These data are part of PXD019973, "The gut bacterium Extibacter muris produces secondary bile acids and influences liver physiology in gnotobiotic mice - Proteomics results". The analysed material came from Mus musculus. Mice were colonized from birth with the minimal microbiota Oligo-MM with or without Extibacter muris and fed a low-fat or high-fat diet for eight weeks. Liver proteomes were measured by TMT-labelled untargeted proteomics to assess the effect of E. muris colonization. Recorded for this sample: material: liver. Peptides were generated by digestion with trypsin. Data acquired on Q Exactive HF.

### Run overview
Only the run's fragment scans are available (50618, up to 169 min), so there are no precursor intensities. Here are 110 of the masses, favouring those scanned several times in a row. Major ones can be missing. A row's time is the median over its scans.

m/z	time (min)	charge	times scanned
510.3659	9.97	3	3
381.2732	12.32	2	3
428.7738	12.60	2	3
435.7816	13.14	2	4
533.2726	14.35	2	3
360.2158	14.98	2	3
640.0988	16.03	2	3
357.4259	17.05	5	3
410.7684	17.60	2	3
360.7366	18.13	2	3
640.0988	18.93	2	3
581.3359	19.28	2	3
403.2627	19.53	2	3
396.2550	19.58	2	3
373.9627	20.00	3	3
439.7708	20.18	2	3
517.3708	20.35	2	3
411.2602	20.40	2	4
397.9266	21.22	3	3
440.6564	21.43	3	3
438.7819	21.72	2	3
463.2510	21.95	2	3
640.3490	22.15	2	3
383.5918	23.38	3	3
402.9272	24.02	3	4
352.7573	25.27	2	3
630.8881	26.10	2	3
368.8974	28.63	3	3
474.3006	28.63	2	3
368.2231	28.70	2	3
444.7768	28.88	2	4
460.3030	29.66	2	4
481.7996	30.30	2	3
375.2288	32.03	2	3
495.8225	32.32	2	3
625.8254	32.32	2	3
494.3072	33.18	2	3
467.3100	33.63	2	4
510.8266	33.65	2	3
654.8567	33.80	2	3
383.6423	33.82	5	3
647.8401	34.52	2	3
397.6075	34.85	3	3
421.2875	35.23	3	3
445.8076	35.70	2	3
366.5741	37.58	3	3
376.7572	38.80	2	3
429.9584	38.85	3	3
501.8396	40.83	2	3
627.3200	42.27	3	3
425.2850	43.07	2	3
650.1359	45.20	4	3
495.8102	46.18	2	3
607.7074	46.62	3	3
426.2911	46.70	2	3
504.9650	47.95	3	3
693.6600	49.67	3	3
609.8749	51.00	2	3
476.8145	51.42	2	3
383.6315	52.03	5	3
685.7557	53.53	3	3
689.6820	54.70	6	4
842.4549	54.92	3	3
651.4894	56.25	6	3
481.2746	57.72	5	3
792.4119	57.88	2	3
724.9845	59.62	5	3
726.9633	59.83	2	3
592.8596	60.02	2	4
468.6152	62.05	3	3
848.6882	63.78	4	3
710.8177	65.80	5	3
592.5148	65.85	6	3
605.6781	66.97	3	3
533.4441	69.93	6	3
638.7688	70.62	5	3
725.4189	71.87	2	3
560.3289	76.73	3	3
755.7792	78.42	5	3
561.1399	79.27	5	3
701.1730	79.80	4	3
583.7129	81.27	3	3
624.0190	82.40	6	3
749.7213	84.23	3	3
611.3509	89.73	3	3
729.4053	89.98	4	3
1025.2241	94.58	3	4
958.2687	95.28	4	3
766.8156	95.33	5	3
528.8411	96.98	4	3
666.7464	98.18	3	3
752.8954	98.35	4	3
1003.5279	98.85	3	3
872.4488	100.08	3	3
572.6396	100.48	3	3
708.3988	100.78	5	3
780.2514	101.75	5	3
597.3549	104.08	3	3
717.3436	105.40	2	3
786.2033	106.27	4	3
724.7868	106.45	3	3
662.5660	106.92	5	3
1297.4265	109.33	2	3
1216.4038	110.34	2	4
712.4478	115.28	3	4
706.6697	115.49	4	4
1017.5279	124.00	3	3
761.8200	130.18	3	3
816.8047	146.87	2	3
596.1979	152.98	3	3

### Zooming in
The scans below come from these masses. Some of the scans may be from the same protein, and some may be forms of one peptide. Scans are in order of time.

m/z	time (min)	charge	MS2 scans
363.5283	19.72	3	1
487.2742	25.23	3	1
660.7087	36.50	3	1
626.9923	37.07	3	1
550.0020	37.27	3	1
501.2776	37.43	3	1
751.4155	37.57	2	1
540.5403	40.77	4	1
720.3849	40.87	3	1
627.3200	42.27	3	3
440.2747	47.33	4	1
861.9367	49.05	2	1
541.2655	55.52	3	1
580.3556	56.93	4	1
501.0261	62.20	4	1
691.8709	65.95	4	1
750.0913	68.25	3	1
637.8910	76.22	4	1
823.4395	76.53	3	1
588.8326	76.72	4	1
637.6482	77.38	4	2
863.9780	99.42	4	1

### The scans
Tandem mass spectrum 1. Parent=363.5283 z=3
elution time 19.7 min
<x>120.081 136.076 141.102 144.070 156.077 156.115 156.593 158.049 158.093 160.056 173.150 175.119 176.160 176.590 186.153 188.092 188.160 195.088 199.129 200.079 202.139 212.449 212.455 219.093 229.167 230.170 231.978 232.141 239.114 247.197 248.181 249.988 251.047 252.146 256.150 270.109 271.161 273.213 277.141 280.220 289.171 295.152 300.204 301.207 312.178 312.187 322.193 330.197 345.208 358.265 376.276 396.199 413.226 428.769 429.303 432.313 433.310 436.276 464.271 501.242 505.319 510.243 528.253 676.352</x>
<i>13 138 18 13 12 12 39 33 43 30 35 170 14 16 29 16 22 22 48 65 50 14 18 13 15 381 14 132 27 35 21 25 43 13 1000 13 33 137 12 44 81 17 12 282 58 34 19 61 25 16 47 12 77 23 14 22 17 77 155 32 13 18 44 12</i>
What each peak is: 136.08 [imm Y]; 156.59 [y(2)++]; 158.09 [y(1)-NH3]; 175.12 [y(1)]; 230.17 [whole tag]; 273.21 [a(1)]; 295.15 [y(2)-NH3]; 301.21 [b(1)]; 312.18 [y(2)]; 396.20 [y(3)-NH3]; 413.23 [y(3)]; 436.28 [a(2)]; 464.27 [b(2)]; 510.24 [y(4)-H2O]; 528.25 [y(4)]; 676.35 [b(4)]
Putative IDs: {"(+229.16)-AYPDTHR": "99%"}
Protein: Catalase (Cat, P24270)

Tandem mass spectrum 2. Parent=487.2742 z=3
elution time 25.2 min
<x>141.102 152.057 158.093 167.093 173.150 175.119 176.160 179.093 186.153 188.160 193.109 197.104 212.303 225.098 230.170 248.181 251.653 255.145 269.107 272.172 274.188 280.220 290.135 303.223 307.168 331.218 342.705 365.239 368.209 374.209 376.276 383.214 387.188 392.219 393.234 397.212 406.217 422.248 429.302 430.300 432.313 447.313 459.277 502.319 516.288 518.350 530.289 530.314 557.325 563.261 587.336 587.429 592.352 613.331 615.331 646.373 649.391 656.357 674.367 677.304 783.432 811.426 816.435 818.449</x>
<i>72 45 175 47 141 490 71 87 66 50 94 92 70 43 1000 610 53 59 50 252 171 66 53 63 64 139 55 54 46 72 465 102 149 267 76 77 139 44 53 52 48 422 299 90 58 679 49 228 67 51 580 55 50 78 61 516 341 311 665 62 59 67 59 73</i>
What each peak is: 197.10 [int(SH-CO)]; 225.10 [int(SH)]; 230.17 [whole tag]; 269.11 [int(HM)]; 303.22 [a(1)]; 331.22 [b(1)]; 376.28 [y(1)]; 397.21 [b(6)-H2O++]; 406.22 [b(6)++]; 429.30 [y(2)-H2O]; 447.31 [y(2)]; 459.28 [b(2)]; 502.32 [a(3)]; 518.35 [y(3)]; 530.31 [b(3)]; 587.34 [b(4)]; 646.37 [a(5)]; 649.39 [y(4)]; 656.36 [b(5)-H2O]; 674.37 [b(5)]; 783.43 [a(6)]; 811.43 [b(6)]
Putative IDs: {"(+229.16)-TQAGSHMAAK(+229.16)": "99%"}
Protein: Catalase (Cat, P24270)

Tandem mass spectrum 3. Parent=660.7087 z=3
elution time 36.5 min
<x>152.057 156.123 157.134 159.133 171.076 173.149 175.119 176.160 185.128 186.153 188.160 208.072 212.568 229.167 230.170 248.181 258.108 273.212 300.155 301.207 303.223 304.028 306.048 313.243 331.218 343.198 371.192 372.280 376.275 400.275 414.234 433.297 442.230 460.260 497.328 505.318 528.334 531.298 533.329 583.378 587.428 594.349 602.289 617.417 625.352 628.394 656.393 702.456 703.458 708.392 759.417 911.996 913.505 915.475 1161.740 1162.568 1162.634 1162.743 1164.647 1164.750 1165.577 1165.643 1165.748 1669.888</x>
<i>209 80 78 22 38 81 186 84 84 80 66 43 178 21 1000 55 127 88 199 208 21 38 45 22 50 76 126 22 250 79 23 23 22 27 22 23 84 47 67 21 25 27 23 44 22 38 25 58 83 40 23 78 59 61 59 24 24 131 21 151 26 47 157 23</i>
What each peak is: 230.17 [whole tag]; 273.21 [a(1)]; 301.21 [b(1)]; 372.28 [a(2)]; 376.28 [y(1)]; 400.28 [b(2)]; 528.33 [b(3)]; 533.33 [y(5)++]; 594.35 [y(3)]; 628.39 [a(4)]; 656.39 [b(4)]; 708.39 [y(4)]; 759.42 [b(10)++]; 915.48 [b(7)]
Putative IDs: {"(+229.16)-AVQQSGDK(+229.16)NMSK(+229.16)": "99%"}
Protein: UPF0729 protein C18orf32 homolog (Q91WE4)

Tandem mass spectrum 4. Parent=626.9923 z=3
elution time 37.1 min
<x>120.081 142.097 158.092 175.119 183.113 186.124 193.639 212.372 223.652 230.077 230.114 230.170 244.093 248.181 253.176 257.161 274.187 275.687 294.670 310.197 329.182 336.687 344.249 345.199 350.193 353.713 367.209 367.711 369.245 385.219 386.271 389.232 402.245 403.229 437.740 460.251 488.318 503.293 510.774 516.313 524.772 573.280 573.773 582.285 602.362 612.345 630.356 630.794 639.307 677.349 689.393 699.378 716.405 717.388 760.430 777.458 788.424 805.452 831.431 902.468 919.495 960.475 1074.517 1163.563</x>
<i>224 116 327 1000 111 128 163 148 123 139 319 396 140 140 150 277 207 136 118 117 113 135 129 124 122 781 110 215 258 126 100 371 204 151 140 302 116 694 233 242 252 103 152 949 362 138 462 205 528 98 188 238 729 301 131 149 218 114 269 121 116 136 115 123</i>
What each peak is: 120.08 [imm F]; 158.09 [y(1)-NH3]; 175.12 [y(1)]; 193.64 [b(1)++]; 230.08 [int(DN)]; 230.11 [int(TQ)]; 230.17 [whole tag]; 244.09 [int(NE)]; 257.16 [y(2)-NH3]; 274.19 [y(2)]; 329.18 [int(VTQ)]; 350.19 [y(6)-NH3++]; 367.71 [b(4)++]; 385.22 [y(3)-NH3]; 386.27 [b(1)]; 402.25 [y(3)]; 403.23 [b(5)++]; 460.25 [b(6)++]; 503.29 [y(4)]; 516.31 [b(2)-NH3]; 524.77 [b(7)++]; 573.28 [y(10)++]; 573.77 [b(8)-NH3++]; 582.29 [b(8)++]; 602.36 [y(5)]; 630.36 [b(3)-NH3]; 630.79 [b(9)-NH3++]; 639.31 [b(9)++]; 699.38 [y(6)-NH3]; 716.41 [y(6)]; 717.39 [b(4)-NH3]; 777.46 [a(5)]; 788.42 [b(5)-NH3]; 805.45 [b(5)]; 831.43 [y(7)]; 902.47 [b(6)-NH3]; 919.50 [b(6)]; 960.48 [y(8)]; 1074.52 [y(9)]; 1163.56 [b(8)]
Putative IDs: {"(+229.16)-RFNSANEDNVTQVR": "99%"}
Protein: Catalase (Cat, P24270)

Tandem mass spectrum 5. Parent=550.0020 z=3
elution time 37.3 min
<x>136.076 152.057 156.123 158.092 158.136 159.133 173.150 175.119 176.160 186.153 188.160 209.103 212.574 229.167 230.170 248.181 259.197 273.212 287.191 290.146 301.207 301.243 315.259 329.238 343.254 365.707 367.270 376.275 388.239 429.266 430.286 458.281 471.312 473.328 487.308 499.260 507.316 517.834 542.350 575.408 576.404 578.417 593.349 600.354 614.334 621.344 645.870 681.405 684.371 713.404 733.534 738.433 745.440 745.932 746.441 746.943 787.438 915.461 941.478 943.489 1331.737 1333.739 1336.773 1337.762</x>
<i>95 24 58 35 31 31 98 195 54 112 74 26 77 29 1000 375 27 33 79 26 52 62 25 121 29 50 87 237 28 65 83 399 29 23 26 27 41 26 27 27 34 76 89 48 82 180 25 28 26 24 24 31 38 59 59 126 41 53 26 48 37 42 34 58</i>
What each peak is: 230.17 [whole tag]; 259.20 [a(1)]; 287.19 [b(1)]; 367.27 [y(2)++]; 376.28 [y(1)]; 517.83 [y(5)++]; 614.33 [b(4)]; 681.41 [y(8)++]; 713.40 [b(5)]; 733.53 [y(2)]; 915.46 [b(7)]
Putative IDs: {"(+229.16)-GPTEVSDK(+229.16)K(+229.16)": "90%"}
Protein: UPF0729 protein C18orf32 homolog (Q91WE4)

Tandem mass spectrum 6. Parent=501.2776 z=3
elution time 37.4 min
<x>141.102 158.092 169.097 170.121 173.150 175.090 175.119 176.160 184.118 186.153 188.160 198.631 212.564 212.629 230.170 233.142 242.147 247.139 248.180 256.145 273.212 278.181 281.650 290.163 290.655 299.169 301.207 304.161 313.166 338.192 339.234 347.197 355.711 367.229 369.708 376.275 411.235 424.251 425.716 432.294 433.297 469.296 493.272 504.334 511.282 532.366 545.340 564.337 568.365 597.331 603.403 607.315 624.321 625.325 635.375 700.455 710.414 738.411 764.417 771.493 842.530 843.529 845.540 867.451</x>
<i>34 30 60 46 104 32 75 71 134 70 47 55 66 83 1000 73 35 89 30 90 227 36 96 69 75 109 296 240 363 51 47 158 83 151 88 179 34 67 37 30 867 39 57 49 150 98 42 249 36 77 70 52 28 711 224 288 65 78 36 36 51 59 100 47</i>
What each peak is: 184.12 [b(1)++]; 212.63 [b(2)++]; 230.17 [whole tag]; 247.14 [b(3)-H2O++]; 256.15 [b(3)++]; 304.16 [b(4)-H2O++]; 313.17 [b(4)++]; 339.23 [a(1)]; 367.23 [b(1)]; 369.71 [b(5)++]; 376.28 [y(1)]; 424.25 [b(2)]; 425.72 [b(6)-NH3++]; 433.30 [y(2)]; 493.27 [b(3)-H2O]; 511.28 [b(3)]; 564.34 [y(3)]; 597.33 [a(4)]; 607.32 [b(4)-H2O]; 625.33 [b(4)]; 635.38 [y(4)]; 710.41 [a(5)]; 738.41 [b(5)]; 764.42 [y(5)]; 867.45 [b(6)]
Putative IDs: {"(+229.16)-HGSNLEAMGK(+229.16)": "99%"}
Protein: Acetyl-CoA acetyltransferase, cytosolic (Acat2, Q8CAY6)

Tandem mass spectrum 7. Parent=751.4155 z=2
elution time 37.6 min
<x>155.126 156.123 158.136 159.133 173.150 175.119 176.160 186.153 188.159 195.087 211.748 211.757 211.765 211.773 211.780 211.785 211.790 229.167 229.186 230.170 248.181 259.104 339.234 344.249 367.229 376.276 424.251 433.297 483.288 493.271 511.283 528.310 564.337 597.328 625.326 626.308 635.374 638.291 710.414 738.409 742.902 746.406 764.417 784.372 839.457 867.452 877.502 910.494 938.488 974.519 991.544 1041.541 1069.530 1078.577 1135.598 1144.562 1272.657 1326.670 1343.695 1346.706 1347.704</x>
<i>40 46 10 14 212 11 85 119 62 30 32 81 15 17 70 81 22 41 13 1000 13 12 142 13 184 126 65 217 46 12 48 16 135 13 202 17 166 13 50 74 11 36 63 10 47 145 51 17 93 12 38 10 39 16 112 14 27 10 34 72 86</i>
The same neutral mass as scan 6, in a different charge state and at about the same time. Recurring here: that scan's b(4), b(5), b(6), y(1), y(2), y(3), y(4) and y(5).
What each peak is: 230.17 [whole tag]; 259.10 [int(GSN)]; 339.23 [a(1)]; 367.23 [b(1)]; 376.28 [y(1)]; 424.25 [b(2)]; 433.30 [y(2)]; 483.29 [a(3)]; 493.27 [b(3)-H2O]; 511.28 [b(3)]; 564.34 [y(3)]; 597.33 [a(4)]; 625.33 [b(4)]; 635.37 [y(4)]; 710.41 [a(5)]; 738.41 [b(5)]; 742.90 [precursor-NH3++]; 746.41 [y(5)-H2O]; 764.42 [y(5)]; 839.46 [a(6)]; 867.45 [b(6)]; 877.50 [y(6)]; 910.49 [a(7)]; 938.49 [b(7)]; 974.52 [y(7)-NH3]; 991.54 [y(7)]; 1041.54 [a(8)]; 1069.53 [b(8)]; 1078.58 [y(8)]; 1135.60 [y(9)]
Putative IDs: {"(+229.16)-HGSNLEAMGK(+229.16)": "99%"}
Protein: Acetyl-CoA acetyltransferase, cytosolic (Acat2, Q8CAY6)

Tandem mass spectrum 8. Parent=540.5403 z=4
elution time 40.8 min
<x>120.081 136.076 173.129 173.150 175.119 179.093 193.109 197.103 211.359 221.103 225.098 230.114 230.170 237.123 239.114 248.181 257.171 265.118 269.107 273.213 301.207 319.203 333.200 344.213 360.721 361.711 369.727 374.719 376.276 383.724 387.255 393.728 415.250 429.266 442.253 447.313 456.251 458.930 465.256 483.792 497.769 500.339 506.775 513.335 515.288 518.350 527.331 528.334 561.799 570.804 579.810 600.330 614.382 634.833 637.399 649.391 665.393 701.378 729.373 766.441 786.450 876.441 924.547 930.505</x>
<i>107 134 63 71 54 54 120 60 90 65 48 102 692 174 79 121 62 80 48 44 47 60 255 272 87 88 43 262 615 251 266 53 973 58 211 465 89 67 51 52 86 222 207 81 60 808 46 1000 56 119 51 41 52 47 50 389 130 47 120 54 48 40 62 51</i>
Compared with scan 2, this peptide measures about 699.33 Da heavier. Recurring here: that scan's y(1), y(2), y(3) and y(4).
What each peak is: 136.08 [imm Y]; 197.10 [int(SH-CO)]; 221.10 [int(HT-H2O)]; 225.10 [int(SH)]; 230.11 [int(TQ)]; 230.17 [whole tag]; 237.12 [int(TY-CO)]; 239.11 [int(HT)]; 265.12 [int(TY)]; 269.11 [int(HM)]; 333.20 [b(4)++]; 344.21 [b(1)]; 374.72 [b(5)-H2O++]; 376.28 [y(1)]; 383.72 [b(5)++]; 387.26 [a(2)]; 393.73 [y(5)++]; 415.25 [b(2)]; 447.31 [y(2)]; 456.25 [b(6)-H2O++]; 465.26 [b(6)++]; 500.34 [a(3)]; 506.78 [b(7)-H2O++]; 518.35 [y(3)]; 528.33 [b(3)]; 570.80 [b(8)-H2O++]; 579.81 [b(8)++]; 634.83 [b(10)-H2O++]; 637.40 [a(4)]; 649.39 [y(4)]; 665.39 [b(4)]; 766.44 [b(5)]; 786.45 [y(5)]; 930.51 [y(7)]
Putative IDs: {"(+229.16)-NAIHTYTQAGSHMAAK(+229.16)": "99%"}
Protein: Catalase (Cat, P24270)

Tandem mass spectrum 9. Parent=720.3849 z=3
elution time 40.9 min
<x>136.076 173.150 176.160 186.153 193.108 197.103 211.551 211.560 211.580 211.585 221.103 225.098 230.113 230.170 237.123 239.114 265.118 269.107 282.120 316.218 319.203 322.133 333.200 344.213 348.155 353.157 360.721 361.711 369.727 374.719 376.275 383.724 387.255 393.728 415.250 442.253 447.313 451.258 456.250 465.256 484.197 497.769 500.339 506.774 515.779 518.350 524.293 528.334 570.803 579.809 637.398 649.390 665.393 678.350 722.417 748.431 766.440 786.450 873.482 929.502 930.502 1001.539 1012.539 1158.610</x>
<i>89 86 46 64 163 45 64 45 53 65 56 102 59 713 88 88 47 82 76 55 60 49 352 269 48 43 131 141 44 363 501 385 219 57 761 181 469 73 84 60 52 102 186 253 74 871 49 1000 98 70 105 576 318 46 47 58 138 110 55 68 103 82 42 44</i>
Same neutral mass as scan 8, in a different charge state and at about the same time. The peaks in common include that scan's b(8)++, y(1), y(2), y(3), y(4), y(5), y(5)++ and y(7).
What each peak is: 136.08 [imm Y]; 197.10 [int(SH-CO)]; 221.10 [int(HT-H2O)]; 225.10 [int(SH)]; 230.11 [int(TQ)]; 230.17 [whole tag]; 237.12 [int(TY-CO)]; 239.11 [int(HT)]; 265.12 [int(TY)]; 269.11 [int(HM)]; 282.12 [int(GSH)]; 316.22 [a(1)]; 333.20 [b(4)++]; 344.21 [b(1)]; 353.16 [int(AGSH)]; 374.72 [b(5)-H2O++]; 376.28 [y(1)]; 383.72 [b(5)++]; 387.26 [a(2)]; 393.73 [y(5)++]; 415.25 [b(2)]; 447.31 [y(2)]; 456.25 [b(6)-H2O++]; 465.26 [b(6)++]; 500.34 [a(3)]; 506.77 [b(7)-H2O++]; 515.78 [b(7)++]; 518.35 [y(3)]; 528.33 [b(3)]; 570.80 [b(8)-H2O++]; 579.81 [b(8)++]; 637.40 [a(4)]; 649.39 [y(4)]; 665.39 [b(4)]; 678.35 [b(11)-H2O++]; 748.43 [b(5)-H2O]; 766.44 [b(5)]; 786.45 [y(5)]; 873.48 [y(6)]; 929.50 [b(6)]; 930.50 [y(7)]; 1001.54 [y(8)]; 1012.54 [b(7)-H2O]; 1158.61 [b(8)]
Putative IDs: {"(+229.16)-NAIHTYTQAGSHMAAK(+229.16)": "99%"}
Protein: Catalase (Cat, P24270)

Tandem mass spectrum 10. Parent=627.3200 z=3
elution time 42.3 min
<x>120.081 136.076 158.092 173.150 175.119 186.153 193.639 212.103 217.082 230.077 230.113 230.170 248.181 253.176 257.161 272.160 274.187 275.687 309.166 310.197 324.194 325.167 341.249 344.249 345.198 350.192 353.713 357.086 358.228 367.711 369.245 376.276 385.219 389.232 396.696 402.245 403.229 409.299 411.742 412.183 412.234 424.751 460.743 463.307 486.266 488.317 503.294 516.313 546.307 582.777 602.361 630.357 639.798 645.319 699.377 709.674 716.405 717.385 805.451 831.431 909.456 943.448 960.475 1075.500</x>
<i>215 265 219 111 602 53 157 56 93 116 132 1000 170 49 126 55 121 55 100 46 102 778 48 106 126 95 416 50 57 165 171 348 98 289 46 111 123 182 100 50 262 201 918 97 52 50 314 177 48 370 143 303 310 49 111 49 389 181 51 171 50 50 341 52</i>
Relative to scan 4, this peptide measures about 0.98 Da heavier. Recurring here: that scan's y(1), y(2), y(3), y(4), y(5), y(6), y(7) and y(8). Shifted by that mass, divided by the ion's charge: scan 4's b(6)++ to 460.74, b(8)++ to 582.78, b(9)++ to 639.80, y(9) to 1075.50.
What each peak is: 120.08 [imm F]; 158.09 [y(1)-NH3]; 175.12 [y(1)]; 193.64 [b(1)++]; 212.10 [int(TQ-H2O)]; 230.08 [int(DN)]; 230.11 [int(TQ)]; 230.17 [whole tag]; 257.16 [y(2)-NH3]; 274.19 [y(2)]; 324.19 [b(3)++]; 350.19 [y(6)-NH3++]; 367.71 [b(4)++]; 385.22 [y(3)-NH3]; 402.25 [y(3)]; 403.23 [b(5)++]; 460.74 [b(6)++]; 486.27 [y(4)-NH3]; 503.29 [y(4)]; 516.31 [b(2)-NH3]; 582.78 [b(8)++]; 602.36 [y(5)]; 630.36 [b(3)-NH3]; 639.80 [b(9)++]; 699.38 [y(6)-NH3]; 716.41 [y(6)]; 717.39 [b(4)-NH3]; 805.45 [b(5)]; 831.43 [y(7)]; 943.45 [y(8)-NH3]; 960.48 [y(8)]; 1075.50 [y(9)]
Putative IDs: {"(+229.16)-RFNSAN(+0.98)EDNVTQVR": "99%"}
Protein: Catalase (Cat, P24270)

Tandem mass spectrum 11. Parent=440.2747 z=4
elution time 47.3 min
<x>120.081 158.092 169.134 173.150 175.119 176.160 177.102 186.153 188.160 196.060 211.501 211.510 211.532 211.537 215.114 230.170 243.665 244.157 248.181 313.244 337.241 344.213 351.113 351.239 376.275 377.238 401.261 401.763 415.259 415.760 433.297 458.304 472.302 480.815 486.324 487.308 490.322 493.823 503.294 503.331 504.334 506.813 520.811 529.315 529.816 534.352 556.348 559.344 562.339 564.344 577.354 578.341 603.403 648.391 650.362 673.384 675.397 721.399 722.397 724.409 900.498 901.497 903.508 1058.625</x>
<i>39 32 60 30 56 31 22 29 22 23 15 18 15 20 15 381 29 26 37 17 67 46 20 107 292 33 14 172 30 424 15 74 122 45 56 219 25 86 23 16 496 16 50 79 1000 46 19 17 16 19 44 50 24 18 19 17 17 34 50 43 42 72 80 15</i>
What each peak is: 230.17 [whole tag]; 244.16 [y(2)-NH3++]; 344.21 [b(1)]; 351.24 [b(2)++]; 376.28 [y(1)]; 415.76 [b(3)++]; 472.30 [b(4)++]; 486.32 [y(2)-H2O]; 487.31 [y(2)-NH3]; 504.33 [y(2)]; 520.81 [b(5)-H2O++]; 529.82 [b(5)++]; 578.34 [b(6)++]; 603.40 [y(3)]; 1058.63 [b(5)]
Putative IDs: {"(+229.16)-NK(+229.16)ELDPVQK(+229.16)": "99%"}
Protein: ATP synthase peripheral stalk subunit F6, mitochondrial (Atp5pf, P97450)

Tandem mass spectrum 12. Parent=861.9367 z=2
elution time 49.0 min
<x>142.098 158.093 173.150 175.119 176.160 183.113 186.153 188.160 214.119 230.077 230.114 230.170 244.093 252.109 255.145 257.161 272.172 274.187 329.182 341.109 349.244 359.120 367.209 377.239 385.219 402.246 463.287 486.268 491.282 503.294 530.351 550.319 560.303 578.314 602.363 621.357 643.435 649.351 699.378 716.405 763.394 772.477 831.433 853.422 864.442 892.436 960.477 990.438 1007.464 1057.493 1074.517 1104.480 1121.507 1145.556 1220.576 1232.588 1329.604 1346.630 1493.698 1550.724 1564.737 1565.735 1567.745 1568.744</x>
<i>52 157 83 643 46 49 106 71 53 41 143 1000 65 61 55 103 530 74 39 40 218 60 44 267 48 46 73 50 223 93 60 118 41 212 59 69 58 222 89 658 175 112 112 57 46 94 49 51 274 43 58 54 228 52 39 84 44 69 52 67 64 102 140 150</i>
Compared with scan 4, the neutral mass is about 156.10 Da lighter. Recurring here: scan 4's y(2), y(3), y(4), y(5), y(6), y(7), y(8) and y(9). Shifted by that mass: scan 4's b(5) to 649.35 (b(4) here), b(6) to 763.39 (b(5) here), b(8) to 1007.46 (b(7) here).
What each peak is: 158.09 [y(1)-NH3]; 175.12 [y(1)]; 214.12 [int(NV)]; 230.08 [int(DN)]; 230.11 [int(TQ)]; 230.17 [whole tag]; 244.09 [int(NE)]; 257.16 [y(2)-NH3]; 274.19 [y(2)]; 329.18 [int(VTQ)]; 341.11 [int(NED-H2O)]; 349.24 [a(1)]; 359.12 [int(NED)]; 377.24 [b(1)]; 385.22 [y(3)-NH3]; 402.25 [y(3)]; 463.29 [a(2)]; 486.27 [y(4)-NH3]; 491.28 [b(2)]; 503.29 [y(4)]; 550.32 [a(3)]; 560.30 [b(3)-H2O]; 578.31 [b(3)]; 602.36 [y(5)]; 621.36 [a(4)]; 649.35 [b(4)]; 699.38 [y(6)-NH3]; 716.41 [y(6)]; 763.39 [b(5)]; 831.43 [y(7)]; 853.42 [precursor-NH3++]; 864.44 [a(6)]; 892.44 [b(6)]; 960.48 [y(8)]; 990.44 [b(7)-NH3]; 1007.46 [b(7)]; 1057.49 [y(9)-NH3]; 1074.52 [y(9)]; 1104.48 [b(8)-NH3]; 1121.51 [b(8)]; 1145.56 [y(10)]; 1220.58 [b(9)]; 1232.59 [y(11)]; 1329.60 [y(12)-NH3]; 1346.63 [y(12)]
Putative IDs: {"(+229.16)-FNSANEDNVTQVR": "99%"}
Protein: Catalase (Cat, P24270)

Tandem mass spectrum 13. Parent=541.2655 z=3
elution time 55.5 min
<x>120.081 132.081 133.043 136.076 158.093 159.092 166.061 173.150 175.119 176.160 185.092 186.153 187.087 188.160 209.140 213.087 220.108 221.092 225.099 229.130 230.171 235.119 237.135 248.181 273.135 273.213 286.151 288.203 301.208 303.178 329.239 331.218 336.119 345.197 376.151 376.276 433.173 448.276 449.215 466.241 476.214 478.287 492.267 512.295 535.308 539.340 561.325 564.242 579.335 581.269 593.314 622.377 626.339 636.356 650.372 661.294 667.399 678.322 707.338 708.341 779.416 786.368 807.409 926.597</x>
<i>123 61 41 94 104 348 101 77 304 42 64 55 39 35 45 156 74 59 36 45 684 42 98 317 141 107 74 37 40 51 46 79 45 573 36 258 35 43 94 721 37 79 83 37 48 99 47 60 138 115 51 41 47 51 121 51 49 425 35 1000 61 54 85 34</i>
What each peak is: 120.08 [imm F]; 136.08 [imm Y]; 158.09 [y(1)-NH3]; 175.12 [y(1)]; 185.09 [int(PD-CO)]; 209.14 [int(VH-CO)]; 213.09 [int(PD)]; 221.09 [int(YG)]; 229.13 [y(2)-NH3]; 230.17 [whole tag]; 235.12 [int(HP)]; 237.14 [int(VH)]; 286.15 [y(3)-NH3]; 303.18 [y(3)]; 336.12 [int(DYG)]; 345.20 [b(1)]; 376.15 [int(PDY)]; 433.17 [int(PDYG)]; 449.22 [y(4)-NH3]; 466.24 [y(4)]; 492.27 [b(2)]; 564.24 [y(5)-NH3]; 581.27 [y(5)]; 593.31 [b(3)]; 661.29 [y(6)-NH3]; 678.32 [y(6)]; 708.34 [b(4)]; 779.42 [a(5)]; 807.41 [b(5)]
Putative IDs: {"(+229.16)-N(+0.98)FTDVHPDYGAR": "99%"}
Protein: Catalase (Cat, P24270)

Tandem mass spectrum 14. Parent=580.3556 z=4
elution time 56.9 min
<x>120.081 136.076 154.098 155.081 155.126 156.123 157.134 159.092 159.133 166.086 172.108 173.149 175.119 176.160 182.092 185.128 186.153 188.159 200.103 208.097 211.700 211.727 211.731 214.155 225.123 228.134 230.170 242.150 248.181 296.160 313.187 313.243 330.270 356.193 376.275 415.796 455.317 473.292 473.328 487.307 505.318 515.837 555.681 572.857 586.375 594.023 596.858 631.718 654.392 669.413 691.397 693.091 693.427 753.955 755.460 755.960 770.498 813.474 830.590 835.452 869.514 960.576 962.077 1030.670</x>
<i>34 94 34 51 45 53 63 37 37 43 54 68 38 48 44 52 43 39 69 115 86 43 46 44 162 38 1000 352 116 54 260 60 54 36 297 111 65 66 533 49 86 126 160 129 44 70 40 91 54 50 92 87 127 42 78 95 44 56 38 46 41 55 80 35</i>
What each peak is: 136.08 [imm Y]; 157.13 [int(AL-CO)]; 172.11 [int(QA-CO)]; 185.13 [int(AL)]; 200.10 [int(QA)]; 214.16 [a(2)]; 225.12 [b(2)-NH3]; 230.17 [whole tag]; 242.15 [b(2)]; 296.16 [b(3)-NH3]; 313.19 [b(3)]; 376.28 [y(1)]; 415.80 [y(3)++]; 455.32 [y(2)-H2O]; 473.29 [int(DK(+229.16))]; 473.33 [y(2)]; 487.31 [int(EK(+229.16))]; 515.84 [y(5)++]; 555.68 [y(8)+++]; 572.86 [y(6)++]; 586.38 [int(LDK(+229.16))]; 594.02 [y(9)+++]; 631.72 [y(10)+++]; 669.41 [y(11)+++]; 693.09 [y(12)+++]; 693.43 [y(12)+++ iso1]; 830.59 [y(3)]; 1030.67 [y(5)]
Putative IDs: {"IQALLDK(+229.16)YNAEK(+229.16)PK(+229.16)": "99%"}
Protein: Catalase (Cat, P24270)

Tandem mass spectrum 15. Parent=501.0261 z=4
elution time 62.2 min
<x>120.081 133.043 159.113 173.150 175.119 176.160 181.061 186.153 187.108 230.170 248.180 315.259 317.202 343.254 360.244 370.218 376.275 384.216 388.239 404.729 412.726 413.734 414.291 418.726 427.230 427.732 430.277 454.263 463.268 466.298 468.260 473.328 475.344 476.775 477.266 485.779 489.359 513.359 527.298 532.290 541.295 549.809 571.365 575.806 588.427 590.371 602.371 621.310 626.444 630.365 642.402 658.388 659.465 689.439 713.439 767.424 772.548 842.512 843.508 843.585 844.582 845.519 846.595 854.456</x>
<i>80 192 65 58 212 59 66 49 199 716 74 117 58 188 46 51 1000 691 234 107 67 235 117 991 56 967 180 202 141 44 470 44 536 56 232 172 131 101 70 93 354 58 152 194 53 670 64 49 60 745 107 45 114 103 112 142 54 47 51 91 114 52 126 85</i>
What each peak is: 133.04 [imm C(cam)]; 159.11 [int(SV-CO)]; 187.11 [int(SV)]; 230.17 [whole tag]; 317.20 [b(1)]; 360.24 [a(2)]; 376.28 [y(1)]; 384.22 [b(5)++]; 388.24 [b(2)]; 418.73 [b(6)-H2O++]; 427.73 [b(6)++]; 468.26 [b(7)-H2O++]; 473.33 [a(3)]; 475.34 [y(2)]; 477.27 [b(7)++]; 532.29 [b(8)-H2O++]; 541.30 [b(8)++]; 590.37 [y(3)]; 602.37 [a(4)]; 621.31 [b(9)++]; 630.37 [b(4)]; 689.44 [y(4)]; 767.42 [b(5)]; 854.46 [b(6)]
Putative IDs: {"(+229.16)-SALEHSVQC(+57.02)AVDVK(+229.16)": "99%"}
Protein: Catalase (Cat, P24270)
Likely co-fragmented peptide: (+229.16)-IIDAALR, charge 2, m/z 500.82; its peaks: 175.12 [y(1)]; 430.28 [y(4)]; 571.37 [b(3)]; 642.40 [b(4)]; 658.39 [y(6)]; 713.44 [b(5)]

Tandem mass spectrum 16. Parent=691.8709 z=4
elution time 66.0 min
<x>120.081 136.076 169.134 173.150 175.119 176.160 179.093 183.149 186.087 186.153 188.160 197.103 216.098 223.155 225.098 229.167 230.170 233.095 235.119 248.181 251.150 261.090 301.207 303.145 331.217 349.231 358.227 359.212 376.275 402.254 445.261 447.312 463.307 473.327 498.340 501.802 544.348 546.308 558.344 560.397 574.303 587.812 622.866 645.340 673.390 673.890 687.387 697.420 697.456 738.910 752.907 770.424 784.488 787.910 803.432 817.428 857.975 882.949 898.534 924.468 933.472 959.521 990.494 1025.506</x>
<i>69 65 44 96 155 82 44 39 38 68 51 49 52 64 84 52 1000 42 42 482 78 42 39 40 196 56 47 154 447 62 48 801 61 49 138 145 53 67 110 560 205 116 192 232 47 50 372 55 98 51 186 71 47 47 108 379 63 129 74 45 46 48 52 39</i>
What each peak is: 197.10 [int(SH-CO)]; 216.10 [int(TN)]; 223.16 [int(HL-CO)]; 225.10 [int(SH)]; 230.17 [whole tag]; 233.10 [int(MT)]; 251.15 [int(HL)]; 261.09 [int(EM)]; 331.22 [b(1)]; 349.23 [y(4)++]; 376.28 [y(1)]; 402.25 [b(2)]; 447.31 [y(2)]; 501.80 [b(5)++]; 558.34 [b(6)++]; 560.40 [y(3)]; 622.87 [b(7)++]; 645.34 [b(4)]; 687.39 [b(8)++]; 697.46 [y(4)]; 752.91 [b(9)++]; 784.49 [y(5)]; 817.43 [b(10)++]; 882.95 [b(11)++]; 898.53 [y(6)]; 924.47 [b(12)-H2O++]; 933.47 [b(12)++]; 990.49 [b(13)++]; 1025.51 [b(14)-NH3++]
Putative IDs: {"(+229.16)-TAQDK(+229.16)IEEMEMTNSHLAK(+229.16) selected as M+1": "99%"}
Protein: Leucine-rich repeat flightless-interacting protein 2 (Lrrfip2, Q91WK0)

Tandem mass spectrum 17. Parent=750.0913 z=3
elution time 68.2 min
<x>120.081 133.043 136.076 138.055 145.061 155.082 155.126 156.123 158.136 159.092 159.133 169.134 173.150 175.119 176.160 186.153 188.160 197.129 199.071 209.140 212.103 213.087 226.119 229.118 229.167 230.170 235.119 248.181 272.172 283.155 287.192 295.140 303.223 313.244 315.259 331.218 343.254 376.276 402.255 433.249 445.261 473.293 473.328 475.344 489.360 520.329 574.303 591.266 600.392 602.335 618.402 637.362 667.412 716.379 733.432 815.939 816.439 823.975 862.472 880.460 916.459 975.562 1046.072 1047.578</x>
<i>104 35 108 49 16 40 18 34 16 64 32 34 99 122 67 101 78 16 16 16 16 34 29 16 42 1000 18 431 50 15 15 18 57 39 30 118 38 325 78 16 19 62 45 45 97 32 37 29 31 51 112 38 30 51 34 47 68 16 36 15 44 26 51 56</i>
What each peak is: 230.17 [whole tag]; 303.22 [a(1)]; 331.22 [b(1)]; 376.28 [y(1)]; 402.26 [b(2)]; 473.29 [b(3)]; 489.36 [y(2)]; 600.39 [y(3)-H2O]; 602.34 [b(4)]; 618.40 [y(3)]; 637.36 [b(8)++]; 716.38 [b(5)]; 733.43 [y(4)]; 815.94 [b(11)++]; 816.44 [b(11)++ iso1]; 823.98 [y(10)++]; 862.47 [y(5)]; 880.46 [b(12)++]; 916.46 [b(7)]; 975.56 [y(6)]
Putative IDs: {"(+229.16)-TAAENAEK(+229.16)IEDELK(+229.16)": "99%"}
Protein: Leucine-rich repeat flightless-interacting protein 2 (Lrrfip2, Q91WK0)

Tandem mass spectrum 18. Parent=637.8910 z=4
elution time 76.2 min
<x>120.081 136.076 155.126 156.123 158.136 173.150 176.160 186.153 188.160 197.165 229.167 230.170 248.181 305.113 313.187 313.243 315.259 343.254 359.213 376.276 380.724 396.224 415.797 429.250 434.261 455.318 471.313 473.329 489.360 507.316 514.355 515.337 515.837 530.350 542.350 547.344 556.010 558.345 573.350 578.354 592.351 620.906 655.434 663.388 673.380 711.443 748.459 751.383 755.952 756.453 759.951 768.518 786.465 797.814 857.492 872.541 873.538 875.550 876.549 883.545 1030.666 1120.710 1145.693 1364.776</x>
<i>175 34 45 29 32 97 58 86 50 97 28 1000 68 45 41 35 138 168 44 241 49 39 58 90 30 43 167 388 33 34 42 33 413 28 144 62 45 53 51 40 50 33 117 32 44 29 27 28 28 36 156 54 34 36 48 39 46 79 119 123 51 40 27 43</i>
Relative to scan 14, this peptide measures about 230.14 Da heavier. Recurring here: scan 14's y(1), y(2), y(3)++, y(5) and y(5)++.
What each peak is: 136.08 [imm Y]; 230.17 [whole tag]; 313.19 [int(QAL)]; 315.26 [a(1)]; 343.25 [b(1)]; 376.28 [y(1)]; 415.80 [y(3)++]; 455.32 [y(2)-H2O]; 471.31 [b(2)]; 473.33 [y(2)]; 514.36 [a(3)]; 515.84 [y(5)++]; 542.35 [b(3)]; 556.01 [y(8)+++]; 558.35 [int(AEK(+229.16))]; 573.35 [y(6)++]; 620.91 [b(7)++]; 655.43 [b(4)]; 751.38 [int(DK(+229.16)YN(+0.98))]; 759.95 [b(9)++]; 768.52 [b(5)]; 786.47 [b(10)-H2O++]; 883.55 [b(6)]; 1030.67 [y(5)]; 1145.69 [y(6)]
Putative IDs: {"(+229.16)-IQALLDK(+229.16)YN(+0.98)AEK(+229.16)PK(+229.16)": "99%"}
Protein: Catalase (Cat, P24270)

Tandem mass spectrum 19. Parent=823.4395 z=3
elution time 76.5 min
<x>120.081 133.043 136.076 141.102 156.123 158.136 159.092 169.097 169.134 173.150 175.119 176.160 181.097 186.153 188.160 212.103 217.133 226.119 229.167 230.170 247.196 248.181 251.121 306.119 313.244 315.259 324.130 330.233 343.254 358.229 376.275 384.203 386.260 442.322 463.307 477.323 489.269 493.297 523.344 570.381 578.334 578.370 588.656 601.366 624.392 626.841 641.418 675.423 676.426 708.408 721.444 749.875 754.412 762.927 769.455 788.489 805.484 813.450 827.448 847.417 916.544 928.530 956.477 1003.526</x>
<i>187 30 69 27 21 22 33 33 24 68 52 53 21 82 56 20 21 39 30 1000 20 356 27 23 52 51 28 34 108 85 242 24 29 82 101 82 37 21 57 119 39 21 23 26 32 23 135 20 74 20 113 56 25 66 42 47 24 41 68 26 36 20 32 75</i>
What each peak is: 120.08 [imm F]; 136.08 [imm Y]; 230.17 [whole tag]; 330.23 [a(1)]; 358.23 [b(1)]; 376.28 [y(1)]; 489.27 [b(2)]; 523.34 [y(2)]; 624.39 [y(3)]; 626.84 [b(7)++]; 721.44 [y(4)]; 749.88 [b(9)++]
Putative IDs: {"(+229.16)-QMYGK(+229.16)GEMDTFPTFK(+229.16) selected as M+1": "99%"}
Protein: ATP synthase peripheral stalk subunit F6, mitochondrial (Atp5pf, P97450)

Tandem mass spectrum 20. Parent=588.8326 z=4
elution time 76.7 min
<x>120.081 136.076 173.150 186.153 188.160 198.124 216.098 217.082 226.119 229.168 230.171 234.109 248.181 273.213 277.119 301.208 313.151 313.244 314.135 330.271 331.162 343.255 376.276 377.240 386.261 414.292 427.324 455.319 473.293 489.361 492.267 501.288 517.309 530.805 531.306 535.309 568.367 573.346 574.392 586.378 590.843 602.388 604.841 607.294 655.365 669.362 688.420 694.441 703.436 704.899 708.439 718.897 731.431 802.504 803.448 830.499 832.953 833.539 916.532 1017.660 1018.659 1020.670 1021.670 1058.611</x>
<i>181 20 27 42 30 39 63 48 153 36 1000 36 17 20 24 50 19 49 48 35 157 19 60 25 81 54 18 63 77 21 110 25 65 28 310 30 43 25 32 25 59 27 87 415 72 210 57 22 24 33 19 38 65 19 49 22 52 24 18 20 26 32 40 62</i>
What each peak is: 120.08 [imm F]; 198.12 [int(PQ-CO)]; 216.10 [y(2)-H2O]; 217.08 [y(2)-NH3]; 226.12 [int(PQ)]; 230.17 [whole tag]; 234.11 [y(2)]; 277.12 [int(FE)]; 313.15 [y(3)-H2O]; 314.14 [y(3)-NH3]; 331.16 [y(3)]; 377.24 [b(1)]; 427.32 [int(PK(+229.16)-CO)]; 455.32 [int(PK(+229.16))]; 473.29 [int(DK(+229.16))]; 492.27 [b(2)]; 531.31 [b(5)++]; 586.38 [int(IDK(+229.16))]; 602.39 [int(PK(+229.16)F)]; 604.84 [b(6)++]; 607.29 [b(3)]; 669.36 [b(7)++]; 688.42 [y(4)]; 718.90 [b(8)++]; 731.43 [int(PK(+229.16)FE)]; 803.45 [y(5)]; 830.50 [int(PK(+229.16)FEV)]; 832.95 [b(10)++]; 916.53 [y(6)]
Putative IDs: {"(+229.16)-FDDPK(+229.16)FEVIDK(+229.16)PQS": "99%"}
Protein: ATP synthase peripheral stalk subunit F6, mitochondrial (Atp5pf, P97450)

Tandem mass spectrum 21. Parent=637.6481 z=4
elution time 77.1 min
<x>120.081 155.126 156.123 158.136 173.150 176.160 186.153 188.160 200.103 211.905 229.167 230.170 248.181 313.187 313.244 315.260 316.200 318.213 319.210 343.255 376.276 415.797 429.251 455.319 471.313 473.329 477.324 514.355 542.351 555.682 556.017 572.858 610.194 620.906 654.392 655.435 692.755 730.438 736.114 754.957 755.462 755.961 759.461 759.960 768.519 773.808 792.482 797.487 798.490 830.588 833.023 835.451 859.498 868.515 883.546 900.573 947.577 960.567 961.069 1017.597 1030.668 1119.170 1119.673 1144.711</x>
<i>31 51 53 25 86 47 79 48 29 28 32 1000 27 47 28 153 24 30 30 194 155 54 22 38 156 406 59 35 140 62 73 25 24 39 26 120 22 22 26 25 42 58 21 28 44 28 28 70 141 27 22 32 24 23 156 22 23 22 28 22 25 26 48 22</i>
Against scan 14, the neutral mass is about 229.17 Da heavier. The peaks in common include that scan's y(1), y(2), y(3), y(3)++, y(5), y(6)++ and y(8)+++. Shifted by that mass: that scan's b(2) to 471.31, b(3) to 542.35.
What each peak is: 200.10 [int(QA)]; 230.17 [whole tag]; 313.19 [int(QAL)]; 315.26 [a(1)]; 343.26 [b(1)]; 376.28 [y(1)]; 415.80 [y(3)++]; 455.32 [y(2)-H2O]; 471.31 [b(2)]; 473.33 [y(2)]; 514.36 [a(3)]; 542.35 [b(3)]; 555.68 [y(8)+++]; 556.02 [y(8)+++ iso1]; 572.86 [y(6)++]; 620.91 [b(7)++]; 654.39 [y(7)++]; 655.44 [b(4)]; 759.46 [b(9)++]; 759.96 [b(9)++ iso1]; 768.52 [b(5)]; 830.59 [y(3)]; 833.02 [y(8)++]; 859.50 [b(11)++]; 883.55 [b(6)]; 1030.67 [y(5)]; 1144.71 [y(6)]
Putative IDs: {"(+229.16)-IQALLDK(+229.16)YNAEK(+229.16)PK(+229.16)": "99%"}
Protein: Catalase (Cat, P24270)

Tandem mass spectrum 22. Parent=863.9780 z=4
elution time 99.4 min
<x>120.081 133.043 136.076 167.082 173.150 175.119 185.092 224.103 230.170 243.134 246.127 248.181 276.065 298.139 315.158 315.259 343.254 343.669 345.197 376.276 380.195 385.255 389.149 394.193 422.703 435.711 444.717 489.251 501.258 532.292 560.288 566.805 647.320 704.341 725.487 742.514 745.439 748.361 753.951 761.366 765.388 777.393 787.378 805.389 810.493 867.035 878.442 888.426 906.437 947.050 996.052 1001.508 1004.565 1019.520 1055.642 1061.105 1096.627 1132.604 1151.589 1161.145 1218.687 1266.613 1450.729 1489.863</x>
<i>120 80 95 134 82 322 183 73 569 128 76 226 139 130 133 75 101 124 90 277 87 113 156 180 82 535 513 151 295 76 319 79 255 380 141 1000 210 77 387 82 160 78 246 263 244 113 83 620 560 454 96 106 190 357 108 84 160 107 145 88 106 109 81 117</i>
What each peak is: 133.04 [imm C(cam)]; 175.12 [y(1)]; 230.17 [whole tag]; 243.13 [int(LE)]; 276.07 [int(DC(+57.02))]; 345.20 [b(1)]; 385.26 [y(3)]; 389.15 [int(LDC(+57.02))]; 489.25 [b(3)]; 532.29 [a(4)]; 560.29 [b(4)]; 647.32 [b(5)]; 704.34 [b(6)]; 725.49 [y(4)-NH3]; 742.51 [y(4)]; 745.44 [y(11)-NH3++]; 753.95 [y(11)++]; 777.39 [a(7)]; 787.38 [b(7)-H2O]; 805.39 [b(7)]; 810.49 [y(12)++]; 867.04 [y(13)++]; 878.44 [a(8)]; 888.43 [b(8)-H2O]; 906.44 [b(8)]; 947.05 [y(14)++]; 996.05 [y(15)-NH3++]; 1001.51 [b(9)-H2O]; 1004.57 [y(15)++]; 1019.52 [b(9)]; 1055.64 [y(7)]; 1061.11 [y(16)++]; 1096.63 [y(17)++]; 1132.60 [b(10)]; 1161.15 [y(18)++]; 1489.86 [y(11)-NH3]
Putative IDs: {"(+229.16)-DGSASGTTLLEALDC(+57.02)ILPPTRPTDK(+229.16)PLR": "99%"}
Protein: Elongation factor 1-alpha 1 (Eef1a1, P10126)

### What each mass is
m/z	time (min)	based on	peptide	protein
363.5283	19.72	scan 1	(+229.16)-AYPDTHR	Cat
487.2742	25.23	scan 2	(+229.16)-TQAGSHMAAK(+229.16)	Cat
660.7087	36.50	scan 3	(+229.16)-AVQQSGDK(+229.16)NMSK(+229.16)	UPF0729 protein C18orf32 homolog (Q91WE4)
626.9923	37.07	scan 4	(+229.16)-RFNSANEDNVTQVR	Cat
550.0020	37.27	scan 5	(+229.16)-GPTEVSDK(+229.16)K(+229.16)	UPF0729 protein C18orf32 homolog (Q91WE4)
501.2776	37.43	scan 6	(+229.16)-HGSNLEAMGK(+229.16)	Acat2
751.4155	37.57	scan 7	(+229.16)-HGSNLEAMGK(+229.16)	Acat2
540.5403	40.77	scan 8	(+229.16)-NAIHTYTQAGSHMAAK(+229.16)	Cat
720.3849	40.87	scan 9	(+229.16)-NAIHTYTQAGSHMAAK(+229.16)	Cat
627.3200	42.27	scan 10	(+229.16)-RFNSAN(+0.98)EDNVTQVR	Cat
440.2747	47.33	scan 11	(+229.16)-NK(+229.16)ELDPVQK(+229.16)	Atp5pf
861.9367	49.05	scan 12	(+229.16)-FNSANEDNVTQVR	Cat
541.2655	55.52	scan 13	(+229.16)-N(+0.98)FTDVHPDYGAR	Cat
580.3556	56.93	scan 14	IQALLDK(+229.16)YNAEK(+229.16)PK(+229.16)	Cat
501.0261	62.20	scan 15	(+229.16)-SALEHSVQC(+57.02)AVDVK(+229.16)	Cat
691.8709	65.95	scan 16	(+229.16)-TAQDK(+229.16)IEEMEMTNSHLAK(+229.16) selected as M+1	Lrrfip2
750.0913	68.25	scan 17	(+229.16)-TAAENAEK(+229.16)IEDELK(+229.16)	Lrrfip2
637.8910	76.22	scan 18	(+229.16)-IQALLDK(+229.16)YN(+0.98)AEK(+229.16)PK(+229.16)	Cat
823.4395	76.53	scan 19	(+229.16)-QMYGK(+229.16)GEMDTFPTFK(+229.16) selected as M+1	Atp5pf
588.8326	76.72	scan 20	(+229.16)-FDDPK(+229.16)FEVIDK(+229.16)PQS	Atp5pf
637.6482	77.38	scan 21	(+229.16)-IQALLDK(+229.16)YNAEK(+229.16)PK(+229.16)	Cat
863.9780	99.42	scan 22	(+229.16)-DGSASGTTLLEALDC(+57.02)ILPPTRPTDK(+229.16)PLR	Eef1a1

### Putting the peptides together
- Scans 1, 2, 4, 8, 9, 10, 12, 13, 14, 15, 18 and 21: 8 peptides of Catalase (Cat, P24270). These scans cover residues 357-363, 417-444 and 481-522 of its 527 residues.
- Scans 3 and 5: 2 peptides of UPF0729 protein C18orf32 homolog (Q91WE4). These scans cover residues 36-47 and 62-70 of its 72 residues.
- Scans 11, 19 and 20: 3 peptides of ATP synthase peripheral stalk subunit F6, mitochondrial (Atp5pf, P97450). These scans cover residues 33-41 and 80-108 of its 108 residues.
- Scans 16 and 17: 2 peptides of Leucine-rich repeat flightless-interacting protein 2 (Lrrfip2, Q91WK0). These scans cover residues 357-370 and 382-399 of its 415 residues.